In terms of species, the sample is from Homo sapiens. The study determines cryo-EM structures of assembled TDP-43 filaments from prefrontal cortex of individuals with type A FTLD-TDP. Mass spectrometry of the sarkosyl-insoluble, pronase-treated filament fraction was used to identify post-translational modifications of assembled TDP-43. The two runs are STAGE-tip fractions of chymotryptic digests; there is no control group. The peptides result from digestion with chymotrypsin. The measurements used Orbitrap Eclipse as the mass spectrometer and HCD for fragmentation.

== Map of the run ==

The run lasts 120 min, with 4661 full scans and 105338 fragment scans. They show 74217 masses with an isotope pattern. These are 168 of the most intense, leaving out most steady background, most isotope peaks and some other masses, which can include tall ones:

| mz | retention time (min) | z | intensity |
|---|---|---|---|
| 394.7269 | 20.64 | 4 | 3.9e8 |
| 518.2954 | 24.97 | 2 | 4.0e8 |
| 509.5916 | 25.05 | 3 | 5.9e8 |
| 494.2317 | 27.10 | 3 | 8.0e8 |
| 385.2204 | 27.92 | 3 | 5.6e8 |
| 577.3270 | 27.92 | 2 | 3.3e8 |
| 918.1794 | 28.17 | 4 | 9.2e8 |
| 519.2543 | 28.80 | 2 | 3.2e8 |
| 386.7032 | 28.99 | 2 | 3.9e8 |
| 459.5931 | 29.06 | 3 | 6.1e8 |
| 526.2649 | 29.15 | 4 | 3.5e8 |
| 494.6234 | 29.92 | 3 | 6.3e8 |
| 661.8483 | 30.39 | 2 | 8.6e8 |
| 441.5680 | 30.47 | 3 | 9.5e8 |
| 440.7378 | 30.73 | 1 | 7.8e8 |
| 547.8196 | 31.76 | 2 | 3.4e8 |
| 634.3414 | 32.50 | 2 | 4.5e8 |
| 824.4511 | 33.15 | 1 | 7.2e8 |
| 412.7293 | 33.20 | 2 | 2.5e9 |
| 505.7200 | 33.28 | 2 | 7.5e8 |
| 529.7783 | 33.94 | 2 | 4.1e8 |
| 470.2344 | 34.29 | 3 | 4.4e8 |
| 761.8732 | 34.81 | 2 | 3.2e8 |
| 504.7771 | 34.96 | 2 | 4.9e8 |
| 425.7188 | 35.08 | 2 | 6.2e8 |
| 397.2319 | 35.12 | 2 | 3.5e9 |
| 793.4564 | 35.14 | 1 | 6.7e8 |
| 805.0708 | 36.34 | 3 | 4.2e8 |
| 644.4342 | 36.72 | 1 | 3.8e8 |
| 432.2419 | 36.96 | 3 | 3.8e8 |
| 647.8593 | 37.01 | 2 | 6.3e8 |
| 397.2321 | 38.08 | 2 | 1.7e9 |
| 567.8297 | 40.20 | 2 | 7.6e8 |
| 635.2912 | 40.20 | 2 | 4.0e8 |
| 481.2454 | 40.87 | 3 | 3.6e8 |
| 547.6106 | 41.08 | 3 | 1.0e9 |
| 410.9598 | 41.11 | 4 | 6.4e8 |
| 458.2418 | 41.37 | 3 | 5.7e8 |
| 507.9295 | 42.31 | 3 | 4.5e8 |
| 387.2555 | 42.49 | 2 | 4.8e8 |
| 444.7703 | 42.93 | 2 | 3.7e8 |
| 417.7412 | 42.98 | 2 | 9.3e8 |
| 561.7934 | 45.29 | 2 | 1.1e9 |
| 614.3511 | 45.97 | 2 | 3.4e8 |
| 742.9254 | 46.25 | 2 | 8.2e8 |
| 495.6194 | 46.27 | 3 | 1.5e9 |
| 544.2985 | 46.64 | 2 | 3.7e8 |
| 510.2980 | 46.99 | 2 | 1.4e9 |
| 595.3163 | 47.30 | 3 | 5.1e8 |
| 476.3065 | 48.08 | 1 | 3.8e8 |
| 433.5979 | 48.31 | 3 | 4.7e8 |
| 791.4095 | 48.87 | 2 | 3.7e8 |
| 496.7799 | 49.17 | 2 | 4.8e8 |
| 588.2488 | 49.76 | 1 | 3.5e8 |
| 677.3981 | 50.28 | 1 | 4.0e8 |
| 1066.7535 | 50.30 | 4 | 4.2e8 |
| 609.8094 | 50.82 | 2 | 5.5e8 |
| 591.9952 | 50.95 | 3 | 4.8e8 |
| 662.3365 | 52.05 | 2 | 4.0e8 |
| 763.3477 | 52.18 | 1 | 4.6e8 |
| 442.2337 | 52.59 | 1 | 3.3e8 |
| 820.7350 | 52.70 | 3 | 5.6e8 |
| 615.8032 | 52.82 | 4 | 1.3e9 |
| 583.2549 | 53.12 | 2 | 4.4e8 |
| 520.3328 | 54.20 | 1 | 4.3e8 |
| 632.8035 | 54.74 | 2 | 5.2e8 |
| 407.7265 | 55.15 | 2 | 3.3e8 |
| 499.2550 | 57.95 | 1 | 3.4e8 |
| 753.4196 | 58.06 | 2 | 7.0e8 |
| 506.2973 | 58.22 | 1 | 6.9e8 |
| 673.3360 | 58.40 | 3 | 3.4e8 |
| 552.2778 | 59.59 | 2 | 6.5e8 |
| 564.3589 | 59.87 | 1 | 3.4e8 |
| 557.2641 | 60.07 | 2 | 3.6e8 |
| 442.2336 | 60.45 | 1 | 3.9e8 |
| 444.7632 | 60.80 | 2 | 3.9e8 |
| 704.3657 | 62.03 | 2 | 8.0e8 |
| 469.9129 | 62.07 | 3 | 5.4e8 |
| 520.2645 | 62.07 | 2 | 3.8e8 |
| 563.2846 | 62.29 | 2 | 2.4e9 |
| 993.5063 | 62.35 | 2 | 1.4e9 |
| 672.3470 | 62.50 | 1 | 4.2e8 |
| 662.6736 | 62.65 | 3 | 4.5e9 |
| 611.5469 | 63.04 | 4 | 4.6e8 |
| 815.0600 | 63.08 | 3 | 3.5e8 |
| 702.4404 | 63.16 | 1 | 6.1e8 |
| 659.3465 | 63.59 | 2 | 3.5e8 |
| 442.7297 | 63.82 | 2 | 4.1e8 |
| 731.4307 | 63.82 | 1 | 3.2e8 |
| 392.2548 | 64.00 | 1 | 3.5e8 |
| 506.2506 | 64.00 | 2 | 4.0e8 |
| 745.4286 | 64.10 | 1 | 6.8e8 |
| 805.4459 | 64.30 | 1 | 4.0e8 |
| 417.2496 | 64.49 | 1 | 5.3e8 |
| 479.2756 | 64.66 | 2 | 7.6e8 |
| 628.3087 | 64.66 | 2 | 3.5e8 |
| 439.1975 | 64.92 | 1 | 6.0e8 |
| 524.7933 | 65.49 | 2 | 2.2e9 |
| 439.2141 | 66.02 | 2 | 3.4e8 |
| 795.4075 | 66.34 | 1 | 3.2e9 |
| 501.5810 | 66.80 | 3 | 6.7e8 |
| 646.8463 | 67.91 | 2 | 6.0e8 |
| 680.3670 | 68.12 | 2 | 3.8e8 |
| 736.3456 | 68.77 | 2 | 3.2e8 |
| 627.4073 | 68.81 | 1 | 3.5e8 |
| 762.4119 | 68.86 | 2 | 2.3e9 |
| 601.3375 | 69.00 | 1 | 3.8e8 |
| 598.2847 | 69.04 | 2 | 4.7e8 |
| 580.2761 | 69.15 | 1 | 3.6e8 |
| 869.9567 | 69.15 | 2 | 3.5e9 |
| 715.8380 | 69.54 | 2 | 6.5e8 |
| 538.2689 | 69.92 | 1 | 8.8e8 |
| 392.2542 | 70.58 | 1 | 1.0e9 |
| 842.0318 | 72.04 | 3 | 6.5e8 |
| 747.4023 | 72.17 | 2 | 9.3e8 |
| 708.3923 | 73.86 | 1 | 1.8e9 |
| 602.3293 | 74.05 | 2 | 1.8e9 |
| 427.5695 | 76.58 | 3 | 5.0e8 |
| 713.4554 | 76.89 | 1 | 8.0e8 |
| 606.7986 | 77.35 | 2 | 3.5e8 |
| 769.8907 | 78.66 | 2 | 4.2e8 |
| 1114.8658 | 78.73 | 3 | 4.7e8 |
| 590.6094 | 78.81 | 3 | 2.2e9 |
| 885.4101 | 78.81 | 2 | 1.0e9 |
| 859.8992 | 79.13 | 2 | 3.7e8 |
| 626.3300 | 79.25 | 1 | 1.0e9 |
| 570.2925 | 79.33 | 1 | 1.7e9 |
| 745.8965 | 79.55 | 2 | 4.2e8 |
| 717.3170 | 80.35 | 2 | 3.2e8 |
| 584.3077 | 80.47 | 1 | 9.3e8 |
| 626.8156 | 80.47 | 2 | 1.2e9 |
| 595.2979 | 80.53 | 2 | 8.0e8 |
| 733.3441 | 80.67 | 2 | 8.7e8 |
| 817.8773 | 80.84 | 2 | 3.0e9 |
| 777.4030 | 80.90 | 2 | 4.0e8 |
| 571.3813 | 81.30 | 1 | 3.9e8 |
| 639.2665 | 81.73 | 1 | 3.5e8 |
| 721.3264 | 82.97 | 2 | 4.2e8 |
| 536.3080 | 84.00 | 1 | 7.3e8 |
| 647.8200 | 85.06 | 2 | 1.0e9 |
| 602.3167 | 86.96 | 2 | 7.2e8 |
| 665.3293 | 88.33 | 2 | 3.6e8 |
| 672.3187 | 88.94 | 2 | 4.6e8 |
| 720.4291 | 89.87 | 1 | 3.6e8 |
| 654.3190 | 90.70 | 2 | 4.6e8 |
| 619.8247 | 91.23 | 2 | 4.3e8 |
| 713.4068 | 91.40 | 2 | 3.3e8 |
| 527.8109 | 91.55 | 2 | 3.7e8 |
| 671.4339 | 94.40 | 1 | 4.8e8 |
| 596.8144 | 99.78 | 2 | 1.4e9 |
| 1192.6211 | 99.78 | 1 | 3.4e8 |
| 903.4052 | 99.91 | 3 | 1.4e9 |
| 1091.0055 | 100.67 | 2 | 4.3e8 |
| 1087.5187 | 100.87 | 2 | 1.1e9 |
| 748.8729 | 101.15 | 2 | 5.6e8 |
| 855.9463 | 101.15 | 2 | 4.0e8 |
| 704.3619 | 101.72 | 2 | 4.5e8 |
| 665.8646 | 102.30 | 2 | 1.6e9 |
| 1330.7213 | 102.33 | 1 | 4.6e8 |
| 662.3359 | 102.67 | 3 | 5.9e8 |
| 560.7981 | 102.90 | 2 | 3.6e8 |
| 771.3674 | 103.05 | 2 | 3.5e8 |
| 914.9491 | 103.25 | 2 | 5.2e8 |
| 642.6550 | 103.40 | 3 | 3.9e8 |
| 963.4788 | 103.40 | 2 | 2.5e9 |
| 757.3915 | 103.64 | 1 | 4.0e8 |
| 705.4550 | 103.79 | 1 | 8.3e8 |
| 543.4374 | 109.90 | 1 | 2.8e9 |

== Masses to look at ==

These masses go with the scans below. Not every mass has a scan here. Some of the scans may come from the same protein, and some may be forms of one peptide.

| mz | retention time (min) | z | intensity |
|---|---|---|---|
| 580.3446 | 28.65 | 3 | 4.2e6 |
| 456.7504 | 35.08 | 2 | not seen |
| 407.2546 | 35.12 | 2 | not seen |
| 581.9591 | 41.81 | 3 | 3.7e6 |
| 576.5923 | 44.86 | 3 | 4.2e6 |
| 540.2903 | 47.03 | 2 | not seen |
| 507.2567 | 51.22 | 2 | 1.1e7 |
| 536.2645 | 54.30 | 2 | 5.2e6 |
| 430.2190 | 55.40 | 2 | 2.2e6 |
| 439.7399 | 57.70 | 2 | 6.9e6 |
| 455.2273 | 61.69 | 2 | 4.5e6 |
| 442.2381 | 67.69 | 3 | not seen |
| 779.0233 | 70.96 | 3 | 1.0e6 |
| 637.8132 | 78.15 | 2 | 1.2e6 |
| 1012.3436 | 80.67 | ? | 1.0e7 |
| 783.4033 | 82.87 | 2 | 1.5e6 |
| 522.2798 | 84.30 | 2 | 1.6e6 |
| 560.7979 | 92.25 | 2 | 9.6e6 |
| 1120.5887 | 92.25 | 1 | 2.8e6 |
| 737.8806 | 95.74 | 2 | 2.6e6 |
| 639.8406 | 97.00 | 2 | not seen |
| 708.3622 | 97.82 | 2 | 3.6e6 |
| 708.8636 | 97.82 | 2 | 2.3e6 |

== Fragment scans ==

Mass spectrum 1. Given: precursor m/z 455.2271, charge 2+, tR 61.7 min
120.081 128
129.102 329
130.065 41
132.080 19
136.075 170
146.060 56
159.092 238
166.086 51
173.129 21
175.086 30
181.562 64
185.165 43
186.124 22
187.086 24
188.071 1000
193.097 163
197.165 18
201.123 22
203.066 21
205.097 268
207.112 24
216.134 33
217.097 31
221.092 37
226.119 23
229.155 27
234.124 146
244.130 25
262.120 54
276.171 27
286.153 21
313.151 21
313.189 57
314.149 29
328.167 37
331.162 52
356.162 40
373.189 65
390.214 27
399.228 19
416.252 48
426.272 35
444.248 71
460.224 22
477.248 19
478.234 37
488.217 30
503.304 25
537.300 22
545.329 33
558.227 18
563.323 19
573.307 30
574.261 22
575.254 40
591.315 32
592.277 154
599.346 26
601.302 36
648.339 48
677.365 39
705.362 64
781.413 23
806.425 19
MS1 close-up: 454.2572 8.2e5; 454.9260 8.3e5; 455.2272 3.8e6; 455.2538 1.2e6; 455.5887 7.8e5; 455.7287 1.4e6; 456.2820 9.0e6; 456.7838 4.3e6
Proposed sequence: NFKSDIW [confident, 99%]
Fragment assignments:
* 205.10 = y1
* 648.34 = y5
* 262.12 = b2
* 390.21 = b3
* 477.25 = b4
* 592.28 = b5
* 705.36 = b6
* 187.09 = y1-H2O
* 373.19 = b3-NH3
* 460.22 = b4-NH3
* 574.26 = b5-H2O
* 575.25 = b5-NH3
* 234.12 = a2
* 677.37 = a6
* 313.15 = KSD-H2O internal
* 331.16 = KSD internal
* 444.25 = KSDI internal
* 478.23 = FKSD internal
* 120.08 = imm(F)
* 159.09 = imm(W)

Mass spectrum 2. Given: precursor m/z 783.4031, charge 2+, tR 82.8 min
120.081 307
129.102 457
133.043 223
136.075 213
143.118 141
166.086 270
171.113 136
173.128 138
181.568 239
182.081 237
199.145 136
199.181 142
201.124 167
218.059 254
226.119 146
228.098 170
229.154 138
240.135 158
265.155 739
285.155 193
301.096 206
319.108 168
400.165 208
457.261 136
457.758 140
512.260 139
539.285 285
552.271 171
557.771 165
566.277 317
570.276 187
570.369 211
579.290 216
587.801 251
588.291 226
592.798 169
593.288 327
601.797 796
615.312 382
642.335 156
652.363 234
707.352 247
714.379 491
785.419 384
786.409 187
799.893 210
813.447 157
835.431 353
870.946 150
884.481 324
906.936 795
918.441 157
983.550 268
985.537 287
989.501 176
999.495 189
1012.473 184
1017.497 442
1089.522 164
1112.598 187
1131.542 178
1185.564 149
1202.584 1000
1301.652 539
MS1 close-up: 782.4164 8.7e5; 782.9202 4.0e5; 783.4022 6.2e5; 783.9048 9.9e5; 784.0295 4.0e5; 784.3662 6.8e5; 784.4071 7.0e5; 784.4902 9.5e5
Proposed sequence: GC[+57.0215]TVGLKDSVNAVVF [confident, 99%]
Fragment assignments:
* 166.09 = y1
* 265.16 = y2
* 218.06 = b2
* 319.11 = b3
* 918.44 = b9
* 1017.50 = b10
* 1131.54 = b11
* 566.28 = b11 2+
* 1202.58 = b12
* 601.80 = b12 2+
* 1301.65 = b13
* 301.10 = b3-H2O
* 400.17 = b4-H2O
* 570.28 = b6-H2O
* 999.50 = b10-H2O
* 557.77 = b11-NH3 2+
* 1185.56 = b12-NH3
* 592.80 = b12-H2O 2+
* 593.29 = b12-NH3 2+
* 143.12 = GL-CO internal
* 171.11 = GL internal
* 173.13 = TV-CO internal
* 199.15 = VV internal
* 201.12 = TV internal
* 285.16 = VNA internal
* 120.08 = imm(F)
* 133.04 = imm(C(cam))

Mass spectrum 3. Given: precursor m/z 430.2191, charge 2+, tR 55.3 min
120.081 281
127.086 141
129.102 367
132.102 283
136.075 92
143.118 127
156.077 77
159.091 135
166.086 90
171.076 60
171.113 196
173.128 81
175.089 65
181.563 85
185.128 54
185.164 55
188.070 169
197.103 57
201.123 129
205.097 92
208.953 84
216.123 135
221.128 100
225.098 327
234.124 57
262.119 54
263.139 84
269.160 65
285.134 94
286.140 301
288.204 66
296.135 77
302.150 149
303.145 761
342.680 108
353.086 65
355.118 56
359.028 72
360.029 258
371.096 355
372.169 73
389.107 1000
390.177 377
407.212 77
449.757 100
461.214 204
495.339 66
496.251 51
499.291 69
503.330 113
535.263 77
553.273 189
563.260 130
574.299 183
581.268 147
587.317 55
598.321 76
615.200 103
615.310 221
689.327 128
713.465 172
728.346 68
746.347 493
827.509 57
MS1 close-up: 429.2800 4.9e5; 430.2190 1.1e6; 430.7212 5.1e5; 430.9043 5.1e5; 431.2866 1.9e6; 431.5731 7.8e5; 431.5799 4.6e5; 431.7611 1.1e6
Proposed sequence: IGDLASHF [confident, 98%]
Fragment assignments:
* 166.09 = y1
* 303.15 = y2
* 390.18 = y3
* 461.21 = y4
* 574.30 = y5
* 689.33 = y6
* 746.35 = y7
* 171.11 = b2
* 286.14 = b3
* 285.13 = y2-H2O
* 372.17 = y3-H2O
* 143.12 = a2
* 296.14 = ASH internal
* 120.08 = imm(F)

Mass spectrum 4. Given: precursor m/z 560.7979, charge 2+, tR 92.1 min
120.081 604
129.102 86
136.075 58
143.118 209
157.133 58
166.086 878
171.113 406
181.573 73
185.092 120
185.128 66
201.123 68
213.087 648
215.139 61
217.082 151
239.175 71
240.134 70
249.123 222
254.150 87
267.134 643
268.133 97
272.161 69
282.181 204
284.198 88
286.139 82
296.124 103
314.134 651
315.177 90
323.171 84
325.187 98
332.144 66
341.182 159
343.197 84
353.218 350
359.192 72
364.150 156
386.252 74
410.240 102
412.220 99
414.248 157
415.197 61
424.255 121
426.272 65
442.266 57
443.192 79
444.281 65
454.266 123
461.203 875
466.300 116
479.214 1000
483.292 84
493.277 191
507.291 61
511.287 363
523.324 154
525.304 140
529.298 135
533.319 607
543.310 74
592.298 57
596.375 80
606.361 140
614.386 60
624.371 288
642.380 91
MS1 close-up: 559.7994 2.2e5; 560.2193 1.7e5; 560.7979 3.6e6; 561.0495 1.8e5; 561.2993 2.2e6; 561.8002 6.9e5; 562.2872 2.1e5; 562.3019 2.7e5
Proposed sequence: VALGTSIPDTF [confident, 99%]
Fragment assignments:
* 166.09 = y1
* 267.13 = y2
* 479.21 = y4
* 592.30 = y5
* 171.11 = b2
* 284.20 = b3
* 442.27 = b5
* 529.30 = b6
* 642.38 = b7
* 249.12 = y2-H2O
* 364.15 = y3-H2O
* 461.20 = y4-H2O
* 424.26 = b5-H2O
* 511.29 = b6-H2O
* 624.37 = b7-H2O
* 143.12 = a2
* 614.39 = a7
* 157.13 = AL-CO internal
* 185.09 = PD-CO internal
* 185.13 = AL internal
* 201.12 = SI internal
* 213.09 = PD internal
* 217.08 = DT internal
* 254.15 = LGT-H2O internal
* 272.16 = LGT internal
* 296.12 = PDT-H2O internal
* 314.13 = PDT internal
* 343.20 = ALGT internal
* 359.19 = LGTS internal
* 120.08 = imm(F)

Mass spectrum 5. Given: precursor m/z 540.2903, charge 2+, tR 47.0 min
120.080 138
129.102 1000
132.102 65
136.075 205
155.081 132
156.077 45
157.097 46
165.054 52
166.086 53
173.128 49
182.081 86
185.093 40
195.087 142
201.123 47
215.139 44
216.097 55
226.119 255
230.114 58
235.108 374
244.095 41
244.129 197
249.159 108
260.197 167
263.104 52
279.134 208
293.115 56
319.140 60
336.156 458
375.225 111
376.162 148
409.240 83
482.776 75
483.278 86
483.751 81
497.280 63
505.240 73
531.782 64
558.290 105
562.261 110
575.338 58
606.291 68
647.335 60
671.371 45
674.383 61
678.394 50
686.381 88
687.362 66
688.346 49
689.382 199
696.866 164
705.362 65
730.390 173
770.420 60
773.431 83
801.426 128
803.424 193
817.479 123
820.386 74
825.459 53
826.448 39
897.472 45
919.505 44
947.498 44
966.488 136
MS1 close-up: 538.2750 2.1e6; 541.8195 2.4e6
Proposed sequence: DFKNTVDKL [confident, 99%]
Fragment assignments:
* 132.10 = y1
* 260.20 = y2
* 375.23 = y3
* 575.34 = y5
* 689.38 = y6
* 817.48 = y7
* 409.24 = y7 2+
* 482.78 = y8 2+
* 263.10 = b2
* 505.24 = b4
* 606.29 = b5
* 705.36 = b6
* 820.39 = b7
* 671.37 = y6-H2O
* 235.11 = a2
* 531.78 = parent-NH3 2+
* 120.08 = imm(F)
* 483.28 = y8 2+ isotope

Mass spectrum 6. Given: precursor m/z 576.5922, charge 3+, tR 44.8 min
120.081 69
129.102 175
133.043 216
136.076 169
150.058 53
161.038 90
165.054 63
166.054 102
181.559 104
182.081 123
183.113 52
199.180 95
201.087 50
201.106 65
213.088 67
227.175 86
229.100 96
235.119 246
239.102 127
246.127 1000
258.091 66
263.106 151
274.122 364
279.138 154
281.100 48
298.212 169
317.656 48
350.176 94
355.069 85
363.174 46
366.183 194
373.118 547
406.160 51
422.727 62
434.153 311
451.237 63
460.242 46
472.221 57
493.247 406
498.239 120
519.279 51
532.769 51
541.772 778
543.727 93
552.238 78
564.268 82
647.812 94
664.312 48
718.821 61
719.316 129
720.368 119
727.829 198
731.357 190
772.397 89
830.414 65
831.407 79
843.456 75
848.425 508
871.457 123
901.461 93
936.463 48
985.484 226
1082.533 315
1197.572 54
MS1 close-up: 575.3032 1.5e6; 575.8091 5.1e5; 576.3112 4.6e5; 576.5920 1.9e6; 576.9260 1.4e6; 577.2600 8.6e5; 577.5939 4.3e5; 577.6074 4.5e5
Proposed sequence: C[+57.0215]IC[+57.0215]PDPHQRPDIGY [confident, 99%]
Fragment assignments:
* 182.08 = y1
* 239.10 = y2
* 564.27 = y5
* 720.37 = y6
* 848.43 = y7
* 985.48 = y8
* 493.25 = y8 2+
* 1082.53 = y9
* 541.77 = y9 2+
* 1197.57 = y10
* 647.81 = y11 2+
* 727.83 = y12 2+
* 274.12 = b2
* 434.15 = b3
* 830.41 = y7-H2O
* 831.41 = y7-NH3
* 532.77 = y9-H2O 2+
* 718.82 = y12-H2O 2+
* 719.32 = y12-NH3 2+
* 133.04 = a1
* 246.13 = a2
* 406.16 = a3
* 213.09 = PD internal
* 235.12 = PH internal
* 258.09 = C[+57.0215]P internal
* 373.12 = C[+57.0215]PD internal
* 519.28 = PHQR internal
* 731.36 = PDPHQR internal
* 136.08 = imm(Y)

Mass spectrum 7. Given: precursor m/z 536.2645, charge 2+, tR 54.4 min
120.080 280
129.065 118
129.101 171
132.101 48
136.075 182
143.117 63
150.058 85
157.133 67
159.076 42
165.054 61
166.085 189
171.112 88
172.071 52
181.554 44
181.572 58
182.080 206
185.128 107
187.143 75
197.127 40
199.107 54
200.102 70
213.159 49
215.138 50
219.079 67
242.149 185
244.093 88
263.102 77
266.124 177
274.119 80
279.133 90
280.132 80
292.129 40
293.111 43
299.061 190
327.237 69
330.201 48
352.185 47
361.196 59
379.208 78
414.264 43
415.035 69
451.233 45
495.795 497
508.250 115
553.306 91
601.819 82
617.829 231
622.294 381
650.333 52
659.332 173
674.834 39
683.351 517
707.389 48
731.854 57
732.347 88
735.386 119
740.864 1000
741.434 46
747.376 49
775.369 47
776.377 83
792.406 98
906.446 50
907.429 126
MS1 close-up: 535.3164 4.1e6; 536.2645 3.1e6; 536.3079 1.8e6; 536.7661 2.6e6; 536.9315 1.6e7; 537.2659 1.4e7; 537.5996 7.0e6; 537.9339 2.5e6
Proposed sequence: HQLENIGNF [confident, 99%]
Fragment assignments:
* 166.09 = y1
* 280.13 = y2
* 266.12 = b2
* 379.21 = b3
* 508.25 = b4
* 622.29 = b5
* 735.39 = b6
* 792.41 = b7
* 906.45 = b8
* 263.10 = y2-NH3
* 361.20 = b3-H2O
* 775.37 = b7-NH3
* 120.08 = imm(F)

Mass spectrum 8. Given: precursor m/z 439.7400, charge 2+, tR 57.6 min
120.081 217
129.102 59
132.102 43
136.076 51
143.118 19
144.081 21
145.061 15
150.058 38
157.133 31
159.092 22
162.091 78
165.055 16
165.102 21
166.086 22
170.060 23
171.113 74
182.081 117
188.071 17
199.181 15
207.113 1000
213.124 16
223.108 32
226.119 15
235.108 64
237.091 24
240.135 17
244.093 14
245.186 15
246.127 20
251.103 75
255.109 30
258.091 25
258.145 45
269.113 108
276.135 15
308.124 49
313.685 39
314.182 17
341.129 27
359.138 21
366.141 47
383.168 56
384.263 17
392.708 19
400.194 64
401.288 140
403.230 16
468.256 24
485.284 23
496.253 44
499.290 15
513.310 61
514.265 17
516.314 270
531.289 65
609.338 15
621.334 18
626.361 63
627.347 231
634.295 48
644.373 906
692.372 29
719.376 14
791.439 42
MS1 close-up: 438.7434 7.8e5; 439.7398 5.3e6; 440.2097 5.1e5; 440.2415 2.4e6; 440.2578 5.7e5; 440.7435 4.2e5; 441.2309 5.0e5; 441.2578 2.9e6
Proposed sequence: SFQDRLL [confident, 98%]
Fragment assignments:
* 132.10 = y1
* 245.19 = y2
* 401.29 = y3
* 516.31 = y4
* 644.37 = y5
* 791.44 = y6
* 235.11 = b2
* 634.30 = b5
* 384.26 = y3-NH3
* 499.29 = y4-NH3
* 626.36 = y5-H2O
* 627.35 = y5-NH3
* 313.69 = y5-H2O 2+
* 207.11 = a2
* 244.09 = QD internal
* 276.14 = FQ internal
* 400.19 = QDR internal
* 120.08 = imm(F)

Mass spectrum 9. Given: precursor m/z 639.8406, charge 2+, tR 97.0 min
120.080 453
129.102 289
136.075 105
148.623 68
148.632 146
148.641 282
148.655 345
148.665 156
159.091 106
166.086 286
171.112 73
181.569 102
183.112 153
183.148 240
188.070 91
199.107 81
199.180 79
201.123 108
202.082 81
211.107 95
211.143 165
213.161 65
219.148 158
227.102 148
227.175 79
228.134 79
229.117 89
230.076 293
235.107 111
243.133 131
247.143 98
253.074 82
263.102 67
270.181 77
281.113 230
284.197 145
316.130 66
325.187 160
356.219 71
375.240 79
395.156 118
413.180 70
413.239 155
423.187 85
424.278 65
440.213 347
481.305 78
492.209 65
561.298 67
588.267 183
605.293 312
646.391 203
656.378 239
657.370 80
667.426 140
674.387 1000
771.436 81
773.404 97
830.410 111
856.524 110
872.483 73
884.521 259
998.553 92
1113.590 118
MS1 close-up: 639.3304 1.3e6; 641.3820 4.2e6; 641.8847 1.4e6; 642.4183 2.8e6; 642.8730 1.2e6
Proposed sequence: KFVEGLPINDF [confident, 99%]
Fragment assignments:
* 166.09 = y1
* 281.11 = y2
* 395.16 = y3
* 605.29 = y5
* 375.24 = b3
* 561.30 = b5
* 674.39 = b6
* 771.44 = b7
* 884.52 = b8
* 998.55 = b9
* 1113.59 = b10
* 263.10 = y2-H2O
* 588.27 = y5-NH3
* 656.38 = b6-H2O
* 657.37 = b6-NH3
* 646.39 = a6
* 856.52 = a8
* 325.19 = PIN internal
* 440.21 = PIND internal
* 120.08 = imm(F)

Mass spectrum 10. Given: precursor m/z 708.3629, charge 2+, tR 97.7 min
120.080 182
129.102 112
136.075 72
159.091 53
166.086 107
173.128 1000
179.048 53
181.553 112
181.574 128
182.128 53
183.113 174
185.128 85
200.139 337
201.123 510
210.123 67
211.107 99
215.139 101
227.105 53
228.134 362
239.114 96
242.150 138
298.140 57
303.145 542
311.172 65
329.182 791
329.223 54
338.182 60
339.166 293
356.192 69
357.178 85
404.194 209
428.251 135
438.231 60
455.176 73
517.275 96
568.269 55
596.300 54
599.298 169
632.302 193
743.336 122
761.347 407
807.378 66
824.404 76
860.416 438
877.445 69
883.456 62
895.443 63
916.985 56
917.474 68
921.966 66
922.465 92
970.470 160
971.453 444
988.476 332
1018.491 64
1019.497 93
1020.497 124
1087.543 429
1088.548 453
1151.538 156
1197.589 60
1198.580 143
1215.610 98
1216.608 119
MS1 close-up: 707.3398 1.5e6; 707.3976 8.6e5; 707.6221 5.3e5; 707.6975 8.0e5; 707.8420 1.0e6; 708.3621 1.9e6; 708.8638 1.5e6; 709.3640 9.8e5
Proposed sequence: SIQVQVEDLTHF [confident, 99%]
Fragment assignments:
* 166.09 = y1
* 303.15 = y2
* 404.19 = y3
* 517.28 = y4
* 632.30 = y5
* 761.35 = y6
* 860.42 = y7
* 988.48 = y8
* 1087.54 = y9
* 1215.61 = y10
* 201.12 = b2
* 329.18 = b3
* 428.25 = b4
* 743.34 = y6-H2O
* 970.47 = y8-H2O
* 971.45 = y8-NH3
* 1197.59 = y10-H2O
* 1198.58 = y10-NH3
* 599.30 = y10-H2O 2+
* 183.11 = b2-H2O
* 311.17 = b3-H2O
* 173.13 = a2
* 200.14 = QV-CO internal
* 215.14 = LT internal
* 228.13 = QV internal
* 239.11 = TH internal
* 242.15 = IQ internal
* 339.17 = QVE-H2O internal
* 356.19 = QVQ internal
* 357.18 = QVE internal
* 120.08 = imm(F)
* 1088.55 = y9 isotope
* 1216.61 = y10 isotope

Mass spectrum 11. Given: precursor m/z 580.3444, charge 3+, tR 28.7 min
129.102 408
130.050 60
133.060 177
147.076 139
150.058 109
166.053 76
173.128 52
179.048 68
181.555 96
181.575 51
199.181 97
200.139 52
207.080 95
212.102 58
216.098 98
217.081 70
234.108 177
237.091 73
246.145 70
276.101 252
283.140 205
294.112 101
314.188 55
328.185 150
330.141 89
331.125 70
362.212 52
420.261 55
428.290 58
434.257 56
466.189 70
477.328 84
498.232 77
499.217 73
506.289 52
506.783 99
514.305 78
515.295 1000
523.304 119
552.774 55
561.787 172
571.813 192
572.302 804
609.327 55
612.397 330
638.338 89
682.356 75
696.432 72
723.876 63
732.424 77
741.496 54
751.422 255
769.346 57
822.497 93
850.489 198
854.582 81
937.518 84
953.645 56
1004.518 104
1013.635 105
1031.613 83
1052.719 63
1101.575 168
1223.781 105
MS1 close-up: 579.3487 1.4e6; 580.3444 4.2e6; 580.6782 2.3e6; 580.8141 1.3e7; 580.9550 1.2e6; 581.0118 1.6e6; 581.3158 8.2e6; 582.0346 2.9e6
Proposed sequence: AKKSVKVIVVGNPANTN [confident, 99%]
Fragment assignments:
* 133.06 = y1
* 234.11 = y2
* 200.14 = b2
* 741.50 = b7
* 854.58 = b8
* 953.65 = b9
* 477.33 = b9 2+
* 1052.72 = b10
* 1223.78 = b12
* 612.40 = b12 2+
* 696.43 = b14 2+
* 216.10 = y2-H2O
* 217.08 = y2-NH3
* 330.14 = y3-H2O
* 331.13 = y3-NH3
* 498.23 = y5-H2O
* 499.22 = y5-NH3
* 769.35 = y8-NH3
* 283.14 = NPA internal

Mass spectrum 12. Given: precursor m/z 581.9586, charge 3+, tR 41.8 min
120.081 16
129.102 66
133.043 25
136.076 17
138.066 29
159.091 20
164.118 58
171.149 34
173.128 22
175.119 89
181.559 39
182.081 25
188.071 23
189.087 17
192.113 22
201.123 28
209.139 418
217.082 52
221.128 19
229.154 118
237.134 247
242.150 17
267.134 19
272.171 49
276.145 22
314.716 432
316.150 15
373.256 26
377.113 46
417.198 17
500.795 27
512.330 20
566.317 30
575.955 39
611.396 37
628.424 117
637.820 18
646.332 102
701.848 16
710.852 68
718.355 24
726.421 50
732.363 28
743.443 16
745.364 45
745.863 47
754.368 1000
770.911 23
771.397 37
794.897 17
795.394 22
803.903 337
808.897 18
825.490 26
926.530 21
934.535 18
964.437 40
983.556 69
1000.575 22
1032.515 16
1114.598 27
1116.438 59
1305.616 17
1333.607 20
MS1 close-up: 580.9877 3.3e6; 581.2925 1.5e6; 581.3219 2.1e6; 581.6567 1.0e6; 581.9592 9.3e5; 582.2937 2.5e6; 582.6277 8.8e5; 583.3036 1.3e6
Proposed sequence: HVSEC[+57.0215]MGTVDVRVVR [confident, 99%]
Fragment assignments:
* 175.12 = y1
* 373.26 = y3
* 628.42 = y5
* 314.72 = y5 2+
* 743.44 = y6
* 1000.58 = y9
* 500.80 = y9 2+
* 566.32 = y10 2+
* 646.33 = y11 2+
* 710.85 = y12 2+
* 754.37 = y13 2+
* 803.90 = y14 2+
* 237.13 = b2
* 1116.44 = b10
* 512.33 = y4-NH3
* 611.40 = y5-NH3
* 726.42 = y6-NH3
* 825.49 = y7-NH3
* 926.53 = y8-NH3
* 983.56 = y9-NH3
* 1114.60 = y10-NH3
* 637.82 = y11-NH3 2+
* 701.85 = y12-H2O 2+
* 745.36 = y13-H2O 2+
* 745.86 = y13-NH3 2+
* 794.90 = y14-H2O 2+
* 795.39 = y14-NH3 2+
* 209.14 = a2
* 575.96 = parent-H2O 3+
* 173.13 = TV-CO internal
* 189.09 = SE-CO internal
* 201.12 = TV internal
* 217.08 = SE internal
* 316.15 = VSE internal
* 377.11 = SEC[+57.0215] internal
* 133.04 = imm(C(cam))

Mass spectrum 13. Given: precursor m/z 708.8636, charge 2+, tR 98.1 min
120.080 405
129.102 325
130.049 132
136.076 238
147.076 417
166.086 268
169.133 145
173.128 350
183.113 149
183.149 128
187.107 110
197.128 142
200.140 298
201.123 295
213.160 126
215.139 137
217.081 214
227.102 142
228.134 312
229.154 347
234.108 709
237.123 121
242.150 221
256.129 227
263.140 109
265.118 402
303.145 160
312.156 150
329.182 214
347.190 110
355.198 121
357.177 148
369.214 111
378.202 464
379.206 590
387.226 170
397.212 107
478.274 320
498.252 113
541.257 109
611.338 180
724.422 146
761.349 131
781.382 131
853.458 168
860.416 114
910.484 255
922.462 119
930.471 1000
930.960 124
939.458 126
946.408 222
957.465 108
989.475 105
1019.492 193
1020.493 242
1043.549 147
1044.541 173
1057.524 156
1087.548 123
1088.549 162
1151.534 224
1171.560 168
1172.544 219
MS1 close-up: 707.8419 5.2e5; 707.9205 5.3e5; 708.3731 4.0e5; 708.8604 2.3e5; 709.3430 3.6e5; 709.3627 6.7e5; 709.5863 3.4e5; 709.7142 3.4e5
Proposed sequence: SIQVQVEDLTHF selected as M+1 [fairly confident, 90%]
Fragment assignments:
* 166.09 = y1
* 303.15 = y2
* 761.35 = y6
* 860.42 = y7
* 1087.55 = y9
* 201.12 = b2
* 329.18 = b3
* 183.11 = b2-H2O
* 312.16 = b3-NH3
* 173.13 = a2
* 120.08 = imm(F)
* 1088.55 = y9 isotope

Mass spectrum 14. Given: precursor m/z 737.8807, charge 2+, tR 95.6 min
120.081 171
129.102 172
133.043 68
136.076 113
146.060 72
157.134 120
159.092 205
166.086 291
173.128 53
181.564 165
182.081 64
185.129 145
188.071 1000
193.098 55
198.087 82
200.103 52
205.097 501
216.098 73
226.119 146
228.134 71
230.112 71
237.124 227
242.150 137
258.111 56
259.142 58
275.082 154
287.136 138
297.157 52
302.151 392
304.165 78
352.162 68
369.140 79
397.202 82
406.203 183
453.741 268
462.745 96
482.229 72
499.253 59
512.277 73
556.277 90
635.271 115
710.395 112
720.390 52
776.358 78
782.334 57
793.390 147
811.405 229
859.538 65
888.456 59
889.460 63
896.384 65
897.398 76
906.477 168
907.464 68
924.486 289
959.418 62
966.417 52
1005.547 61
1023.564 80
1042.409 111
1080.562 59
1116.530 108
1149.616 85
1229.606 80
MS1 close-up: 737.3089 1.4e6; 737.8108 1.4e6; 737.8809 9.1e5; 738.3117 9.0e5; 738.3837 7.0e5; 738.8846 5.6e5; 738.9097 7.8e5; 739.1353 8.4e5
Proposed sequence: QAGELGPGTIVGSAAF [confident, 99%]
Fragment assignments:
* 166.09 = y1
* 237.12 = y2
* 200.10 = b2
* 499.25 = b5
* 556.28 = b6
* 811.41 = b9
* 924.49 = b10
* 1023.56 = b11
* 1080.56 = b12
* 369.14 = b4-NH3
* 482.23 = b5-NH3
* 793.39 = b9-H2O
* 906.48 = b10-H2O
* 907.46 = b10-NH3
* 1005.55 = b11-H2O
* 198.09 = GSA-H2O internal
* 216.10 = GSA internal
* 258.11 = AGE internal
* 287.14 = GSAA internal
* 120.08 = imm(F)
Looks chimeric with: LAGYDDFNC[+57.0215]NVW/2 at m/z 737.31, with b2 185.13, y1 205.10, b3 242.15, y2 304.17, b6 635.27, b7 782.33, b8 896.38

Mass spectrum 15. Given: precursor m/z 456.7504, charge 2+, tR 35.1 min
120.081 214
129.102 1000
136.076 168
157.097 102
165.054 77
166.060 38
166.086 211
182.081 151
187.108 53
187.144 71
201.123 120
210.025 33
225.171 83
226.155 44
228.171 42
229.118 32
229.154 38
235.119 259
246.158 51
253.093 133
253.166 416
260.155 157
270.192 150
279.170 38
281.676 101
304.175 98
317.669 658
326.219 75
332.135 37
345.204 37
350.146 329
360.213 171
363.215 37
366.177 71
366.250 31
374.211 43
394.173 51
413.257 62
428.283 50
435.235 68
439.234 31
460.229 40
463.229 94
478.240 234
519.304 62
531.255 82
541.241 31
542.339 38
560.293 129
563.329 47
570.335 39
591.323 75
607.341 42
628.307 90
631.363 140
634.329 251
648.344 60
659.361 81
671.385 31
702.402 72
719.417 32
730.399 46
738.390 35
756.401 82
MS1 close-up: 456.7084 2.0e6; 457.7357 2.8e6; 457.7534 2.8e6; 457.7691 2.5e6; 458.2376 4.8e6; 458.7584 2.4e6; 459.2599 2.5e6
Proposed sequence: GVKPHDIF [confident, 99%]
Fragment assignments:
* 166.09 = y1
* 279.17 = y2
* 531.26 = y4
* 628.31 = y5
* 756.40 = y6
* 157.10 = b2
* 519.30 = b5
* 260.16 = b5 2+
* 634.33 = b6
* 317.67 = b6 2+
* 374.21 = b7 2+
* 738.39 = y6-H2O
* 129.10 = a2
* 201.12 = DI-CO internal
* 226.16 = KP internal
* 228.17 = VK internal
* 229.12 = DI internal
* 235.12 = PH internal
* 253.09 = HD internal
* 350.15 = PHD internal
* 363.22 = KPH internal
* 366.18 = HDI internal
* 463.23 = PHDI internal
* 478.24 = KPHD internal
* 120.08 = imm(F)

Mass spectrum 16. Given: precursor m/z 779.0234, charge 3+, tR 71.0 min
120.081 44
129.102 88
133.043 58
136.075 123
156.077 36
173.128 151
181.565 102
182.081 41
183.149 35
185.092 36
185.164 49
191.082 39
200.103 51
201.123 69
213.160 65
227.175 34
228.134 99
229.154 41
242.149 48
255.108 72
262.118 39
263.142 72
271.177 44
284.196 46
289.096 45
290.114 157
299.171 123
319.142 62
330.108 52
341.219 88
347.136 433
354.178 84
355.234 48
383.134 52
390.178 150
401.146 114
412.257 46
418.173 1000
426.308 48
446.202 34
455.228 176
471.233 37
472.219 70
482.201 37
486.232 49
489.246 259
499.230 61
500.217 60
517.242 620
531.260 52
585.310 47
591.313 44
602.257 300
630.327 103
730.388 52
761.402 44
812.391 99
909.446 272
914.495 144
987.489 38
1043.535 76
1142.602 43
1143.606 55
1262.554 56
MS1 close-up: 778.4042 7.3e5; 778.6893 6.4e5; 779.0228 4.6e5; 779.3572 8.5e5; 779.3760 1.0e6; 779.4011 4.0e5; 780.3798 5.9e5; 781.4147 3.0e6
Proposed sequence: SLC[+57.0215]QKIEQC[+57.0215]DYPPLPGEHY selected as M+1 [confident, 99%]
Fragment assignments:
* 182.08 = y1
* 319.14 = y2
* 602.26 = y5
* 812.39 = y7
* 909.45 = y8
* 455.23 = y8 2+
* 201.12 = b2
* 730.39 = b6
* 987.49 = b8
* 1262.55 = b10
* 173.13 = a2
* 591.31 = PPLPGE internal
* 133.04 = imm(C(cam))
* 136.08 = imm(Y)

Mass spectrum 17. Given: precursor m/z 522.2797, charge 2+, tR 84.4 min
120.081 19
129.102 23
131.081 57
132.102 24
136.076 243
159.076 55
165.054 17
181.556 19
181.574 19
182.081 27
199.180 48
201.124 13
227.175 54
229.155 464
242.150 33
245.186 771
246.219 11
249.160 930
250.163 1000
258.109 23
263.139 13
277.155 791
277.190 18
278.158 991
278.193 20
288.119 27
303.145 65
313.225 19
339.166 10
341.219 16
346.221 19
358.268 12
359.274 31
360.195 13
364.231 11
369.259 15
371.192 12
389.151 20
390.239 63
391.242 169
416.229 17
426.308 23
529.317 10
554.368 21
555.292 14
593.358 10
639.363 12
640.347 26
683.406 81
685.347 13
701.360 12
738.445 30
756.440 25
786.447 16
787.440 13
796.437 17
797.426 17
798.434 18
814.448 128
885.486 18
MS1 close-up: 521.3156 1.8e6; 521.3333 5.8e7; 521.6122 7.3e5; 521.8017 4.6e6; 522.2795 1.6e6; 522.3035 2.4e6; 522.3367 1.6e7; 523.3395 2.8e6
Proposed sequence: SAEVQLIHF [fairly confident, 90%]
Fragment assignments:
* 303.15 = y2
* 416.23 = y3
* 529.32 = y4
* 756.44 = y6
* 885.49 = y7
* 159.08 = b2
* 288.12 = b3
* 640.35 = y5-NH3
* 131.08 = a2
* 120.08 = imm(F)
Looks chimeric with: KALLQEMPL/2 at m/z 521.80, with y1 132.10, y2 229.16, b3 313.23, y3 360.20, b4 426.31, b5 554.37, b6 683.41, b7 814.45

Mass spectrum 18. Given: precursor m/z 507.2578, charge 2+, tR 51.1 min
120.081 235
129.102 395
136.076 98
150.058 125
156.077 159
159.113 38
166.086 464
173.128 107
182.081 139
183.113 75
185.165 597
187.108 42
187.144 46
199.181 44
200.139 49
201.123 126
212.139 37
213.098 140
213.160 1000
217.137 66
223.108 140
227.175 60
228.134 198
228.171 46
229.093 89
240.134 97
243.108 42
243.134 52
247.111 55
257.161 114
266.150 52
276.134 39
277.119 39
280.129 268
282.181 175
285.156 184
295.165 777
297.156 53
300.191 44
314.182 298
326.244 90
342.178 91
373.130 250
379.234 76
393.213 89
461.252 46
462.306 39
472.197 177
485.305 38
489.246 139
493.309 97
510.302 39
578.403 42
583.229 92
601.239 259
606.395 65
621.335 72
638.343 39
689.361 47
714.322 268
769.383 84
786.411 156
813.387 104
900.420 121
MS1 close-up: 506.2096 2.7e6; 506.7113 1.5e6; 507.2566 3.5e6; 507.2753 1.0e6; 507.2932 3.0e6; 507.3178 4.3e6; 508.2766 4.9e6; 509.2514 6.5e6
Proposed sequence: LSVIEVC[+57.0215]GH [confident, 99%]
Fragment assignments:
* 156.08 = y1
* 213.10 = y2
* 373.13 = y3
* 472.20 = y4
* 601.24 = y5
* 714.32 = y6
* 813.39 = y7
* 900.42 = y8
* 201.12 = b2
* 300.19 = b3
* 583.23 = y5-H2O
* 183.11 = b2-H2O
* 282.18 = b3-H2O
* 173.13 = a2

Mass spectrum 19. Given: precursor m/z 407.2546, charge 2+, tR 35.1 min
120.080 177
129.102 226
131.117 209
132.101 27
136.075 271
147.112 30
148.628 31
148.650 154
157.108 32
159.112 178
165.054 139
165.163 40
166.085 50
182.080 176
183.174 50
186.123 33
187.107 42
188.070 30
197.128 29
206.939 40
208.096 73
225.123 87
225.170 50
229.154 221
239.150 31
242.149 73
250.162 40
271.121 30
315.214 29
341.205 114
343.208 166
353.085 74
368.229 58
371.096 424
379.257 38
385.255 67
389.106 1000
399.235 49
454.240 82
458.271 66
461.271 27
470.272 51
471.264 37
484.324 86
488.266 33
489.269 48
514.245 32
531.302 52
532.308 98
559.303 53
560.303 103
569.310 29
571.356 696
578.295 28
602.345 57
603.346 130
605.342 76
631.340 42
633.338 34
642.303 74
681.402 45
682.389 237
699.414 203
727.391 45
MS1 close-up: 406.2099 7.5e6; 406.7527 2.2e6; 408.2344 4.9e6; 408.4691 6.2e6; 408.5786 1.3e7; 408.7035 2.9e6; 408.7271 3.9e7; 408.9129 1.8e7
Proposed sequence: LQSVRPL selected as M+1 [confident, 98%]
Fragment assignments:
* 132.10 = y1
* 229.15 = y2
* 385.26 = y3
* 484.32 = y4
* 571.36 = y5
* 699.41 = y6
* 242.15 = b2
* 681.40 = b6
* 341.21 = b6 2+
* 368.23 = y3-NH3
* 682.39 = y6-NH3
* 225.12 = b2-NH3
* 343.21 = SVR internal
* 471.26 = QSVR internal

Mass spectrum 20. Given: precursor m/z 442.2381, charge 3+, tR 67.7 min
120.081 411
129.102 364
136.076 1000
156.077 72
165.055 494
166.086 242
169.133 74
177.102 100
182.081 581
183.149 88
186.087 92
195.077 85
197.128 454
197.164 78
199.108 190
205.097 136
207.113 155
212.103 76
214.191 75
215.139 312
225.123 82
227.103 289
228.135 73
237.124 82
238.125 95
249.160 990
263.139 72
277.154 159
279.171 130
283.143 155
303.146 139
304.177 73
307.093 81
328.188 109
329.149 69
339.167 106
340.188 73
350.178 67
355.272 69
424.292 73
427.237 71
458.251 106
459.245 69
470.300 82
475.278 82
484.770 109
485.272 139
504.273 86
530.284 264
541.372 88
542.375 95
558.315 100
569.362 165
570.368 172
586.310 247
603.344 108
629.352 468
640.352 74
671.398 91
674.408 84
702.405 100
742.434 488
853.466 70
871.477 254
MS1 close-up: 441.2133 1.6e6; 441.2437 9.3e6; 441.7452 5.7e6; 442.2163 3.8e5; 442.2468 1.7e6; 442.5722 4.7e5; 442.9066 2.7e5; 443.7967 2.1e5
Proposed sequence: ELNPEIVARHF [confident, 99%]
Fragment assignments:
* 166.09 = y1
* 303.15 = y2
* 459.25 = y3
* 530.28 = y4
* 629.35 = y5
* 742.43 = y6
* 871.48 = y7
* 484.77 = y8 2+
* 853.47 = y7-H2O
* 427.24 = y7-H2O 2+
* 225.12 = b2-H2O
* 339.17 = b3-H2O
* 215.14 = a2
* 340.19 = PEI internal
* 120.08 = imm(F)

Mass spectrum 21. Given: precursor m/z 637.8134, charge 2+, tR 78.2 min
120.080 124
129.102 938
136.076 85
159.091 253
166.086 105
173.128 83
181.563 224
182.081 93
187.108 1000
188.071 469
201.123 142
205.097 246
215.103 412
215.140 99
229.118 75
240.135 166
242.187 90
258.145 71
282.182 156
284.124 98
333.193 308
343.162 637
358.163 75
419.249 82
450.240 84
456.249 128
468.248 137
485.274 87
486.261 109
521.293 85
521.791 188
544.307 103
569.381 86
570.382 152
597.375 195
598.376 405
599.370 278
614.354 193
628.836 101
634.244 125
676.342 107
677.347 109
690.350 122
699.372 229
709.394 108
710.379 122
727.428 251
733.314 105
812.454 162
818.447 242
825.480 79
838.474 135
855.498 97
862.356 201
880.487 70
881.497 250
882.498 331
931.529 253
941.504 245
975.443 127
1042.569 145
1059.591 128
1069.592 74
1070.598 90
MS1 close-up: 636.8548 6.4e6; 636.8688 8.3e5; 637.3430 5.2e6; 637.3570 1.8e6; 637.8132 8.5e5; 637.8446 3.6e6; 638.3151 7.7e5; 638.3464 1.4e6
Relative to scan 18, the neutral mass is about 261.11 Da heavier. Recurring here: scan 18's b2. Moved by the same mass: scan 18's y3 to 634.24 (y5 here), y4 to 733.31 (y6 here), y5 to 862.36 (y7 here), y6 to 975.44 (y8 here).
Proposed sequence: LSVIEVC[+57.0215]GHNF [fairly confident, 90%]
Fragment assignments:
* 166.09 = y1
* 634.24 = y5
* 733.31 = y6
* 862.36 = y7
* 975.44 = y8
* 201.12 = b2
* 282.18 = b3-H2O
* 173.13 = a2
* 120.08 = imm(F)

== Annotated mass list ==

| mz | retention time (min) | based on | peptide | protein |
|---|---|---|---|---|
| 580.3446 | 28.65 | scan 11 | AKKSVKVIVVGNPANTN | MDH1 |
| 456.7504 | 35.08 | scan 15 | GVKPHDIF | CNN1 |
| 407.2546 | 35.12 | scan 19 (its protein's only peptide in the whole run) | LQSVRPL selected as M+1 | CPT1A (rests on one peptide) |
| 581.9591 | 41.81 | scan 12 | HVSEC[+57.0215]MGTVDVRVVR | SLC8A2 |
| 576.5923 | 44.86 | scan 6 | C[+57.0215]IC[+57.0215]PDPHQRPDIGY | NEK6 |
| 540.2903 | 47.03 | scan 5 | DFKNTVDKL | SLC8A2 |
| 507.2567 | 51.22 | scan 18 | LSVIEVC[+57.0215]GH | SLC8A2 (or a close relative) |
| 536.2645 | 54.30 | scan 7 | HQLENIGNF | CNN1 |
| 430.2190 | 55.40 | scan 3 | IGDLASHF | SLC8A2 (or a close relative) |
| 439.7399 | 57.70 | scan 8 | SFQDRLL | SLC8A2 (or a close relative) |
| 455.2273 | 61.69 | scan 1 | NFKSDIW | NEK6 (or a close relative) |
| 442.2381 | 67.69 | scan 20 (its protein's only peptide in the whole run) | ELNPEIVARHF | MRPL9 (rests on one peptide) |
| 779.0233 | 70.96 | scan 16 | SLC[+57.0215]QKIEQC[+57.0215]DYPPLPGEHY selected as M+1 | NEK6 |
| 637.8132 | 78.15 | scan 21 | LSVIEVC[+57.0215]GHNF | SLC8A2 (or a close relative) |
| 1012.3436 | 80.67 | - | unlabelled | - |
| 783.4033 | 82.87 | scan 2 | GC[+57.0215]TVGLKDSVNAVVF | SLC8A2 |
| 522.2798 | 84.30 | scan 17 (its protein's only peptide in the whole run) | SAEVQLIHF | CA11 (rests on one peptide) |
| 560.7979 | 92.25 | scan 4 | VALGTSIPDTF | SLC8A2 |
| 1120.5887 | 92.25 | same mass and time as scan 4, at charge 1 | VALGTSIPDTF | SLC8A2 |
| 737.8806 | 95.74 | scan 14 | QAGELGPGTIVGSAAF | SLC8A2 |
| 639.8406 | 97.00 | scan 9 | KFVEGLPINDF | MDH1 |
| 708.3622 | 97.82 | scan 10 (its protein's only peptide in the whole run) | SIQVQVEDLTHF | NSUN4 (rests on one peptide) |
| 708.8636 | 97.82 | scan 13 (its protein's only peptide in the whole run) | SIQVQVEDLTHF selected as M+1 | NSUN4 (rests on one peptide) |

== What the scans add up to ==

- Scans 1, 6 and 16: 3 peptides of Serine/threonine-protein kinase Nek6 (NEK6, Q9HC98). These scans cover residues 225-231, 256-274 and 285-298 of its 313 residues. 1 of the peptides could also come from a close relative.
- Scans 2, 3, 4, 5, 8, 12, 14, 18 and 21: 9 peptides of Sodium/calcium exchanger 2 (SLC8A2, Q9UPR5). These scans cover residues 145-171, 526-547, 668-676 and 766-799 of its 921 residues. 4 of the peptides could also come from a close relative.
- Scans 7 and 15: 2 peptides of Calponin-1 (CNN1, P51911). These scans cover residues 83-91 and 99-106 of its 297 residues.
- Scans 9 and 11: 2 peptides of Malate dehydrogenase, cytoplasmic (MDH1, P40925). These scans cover residues 120-136 and 298-308 of its 334 residues.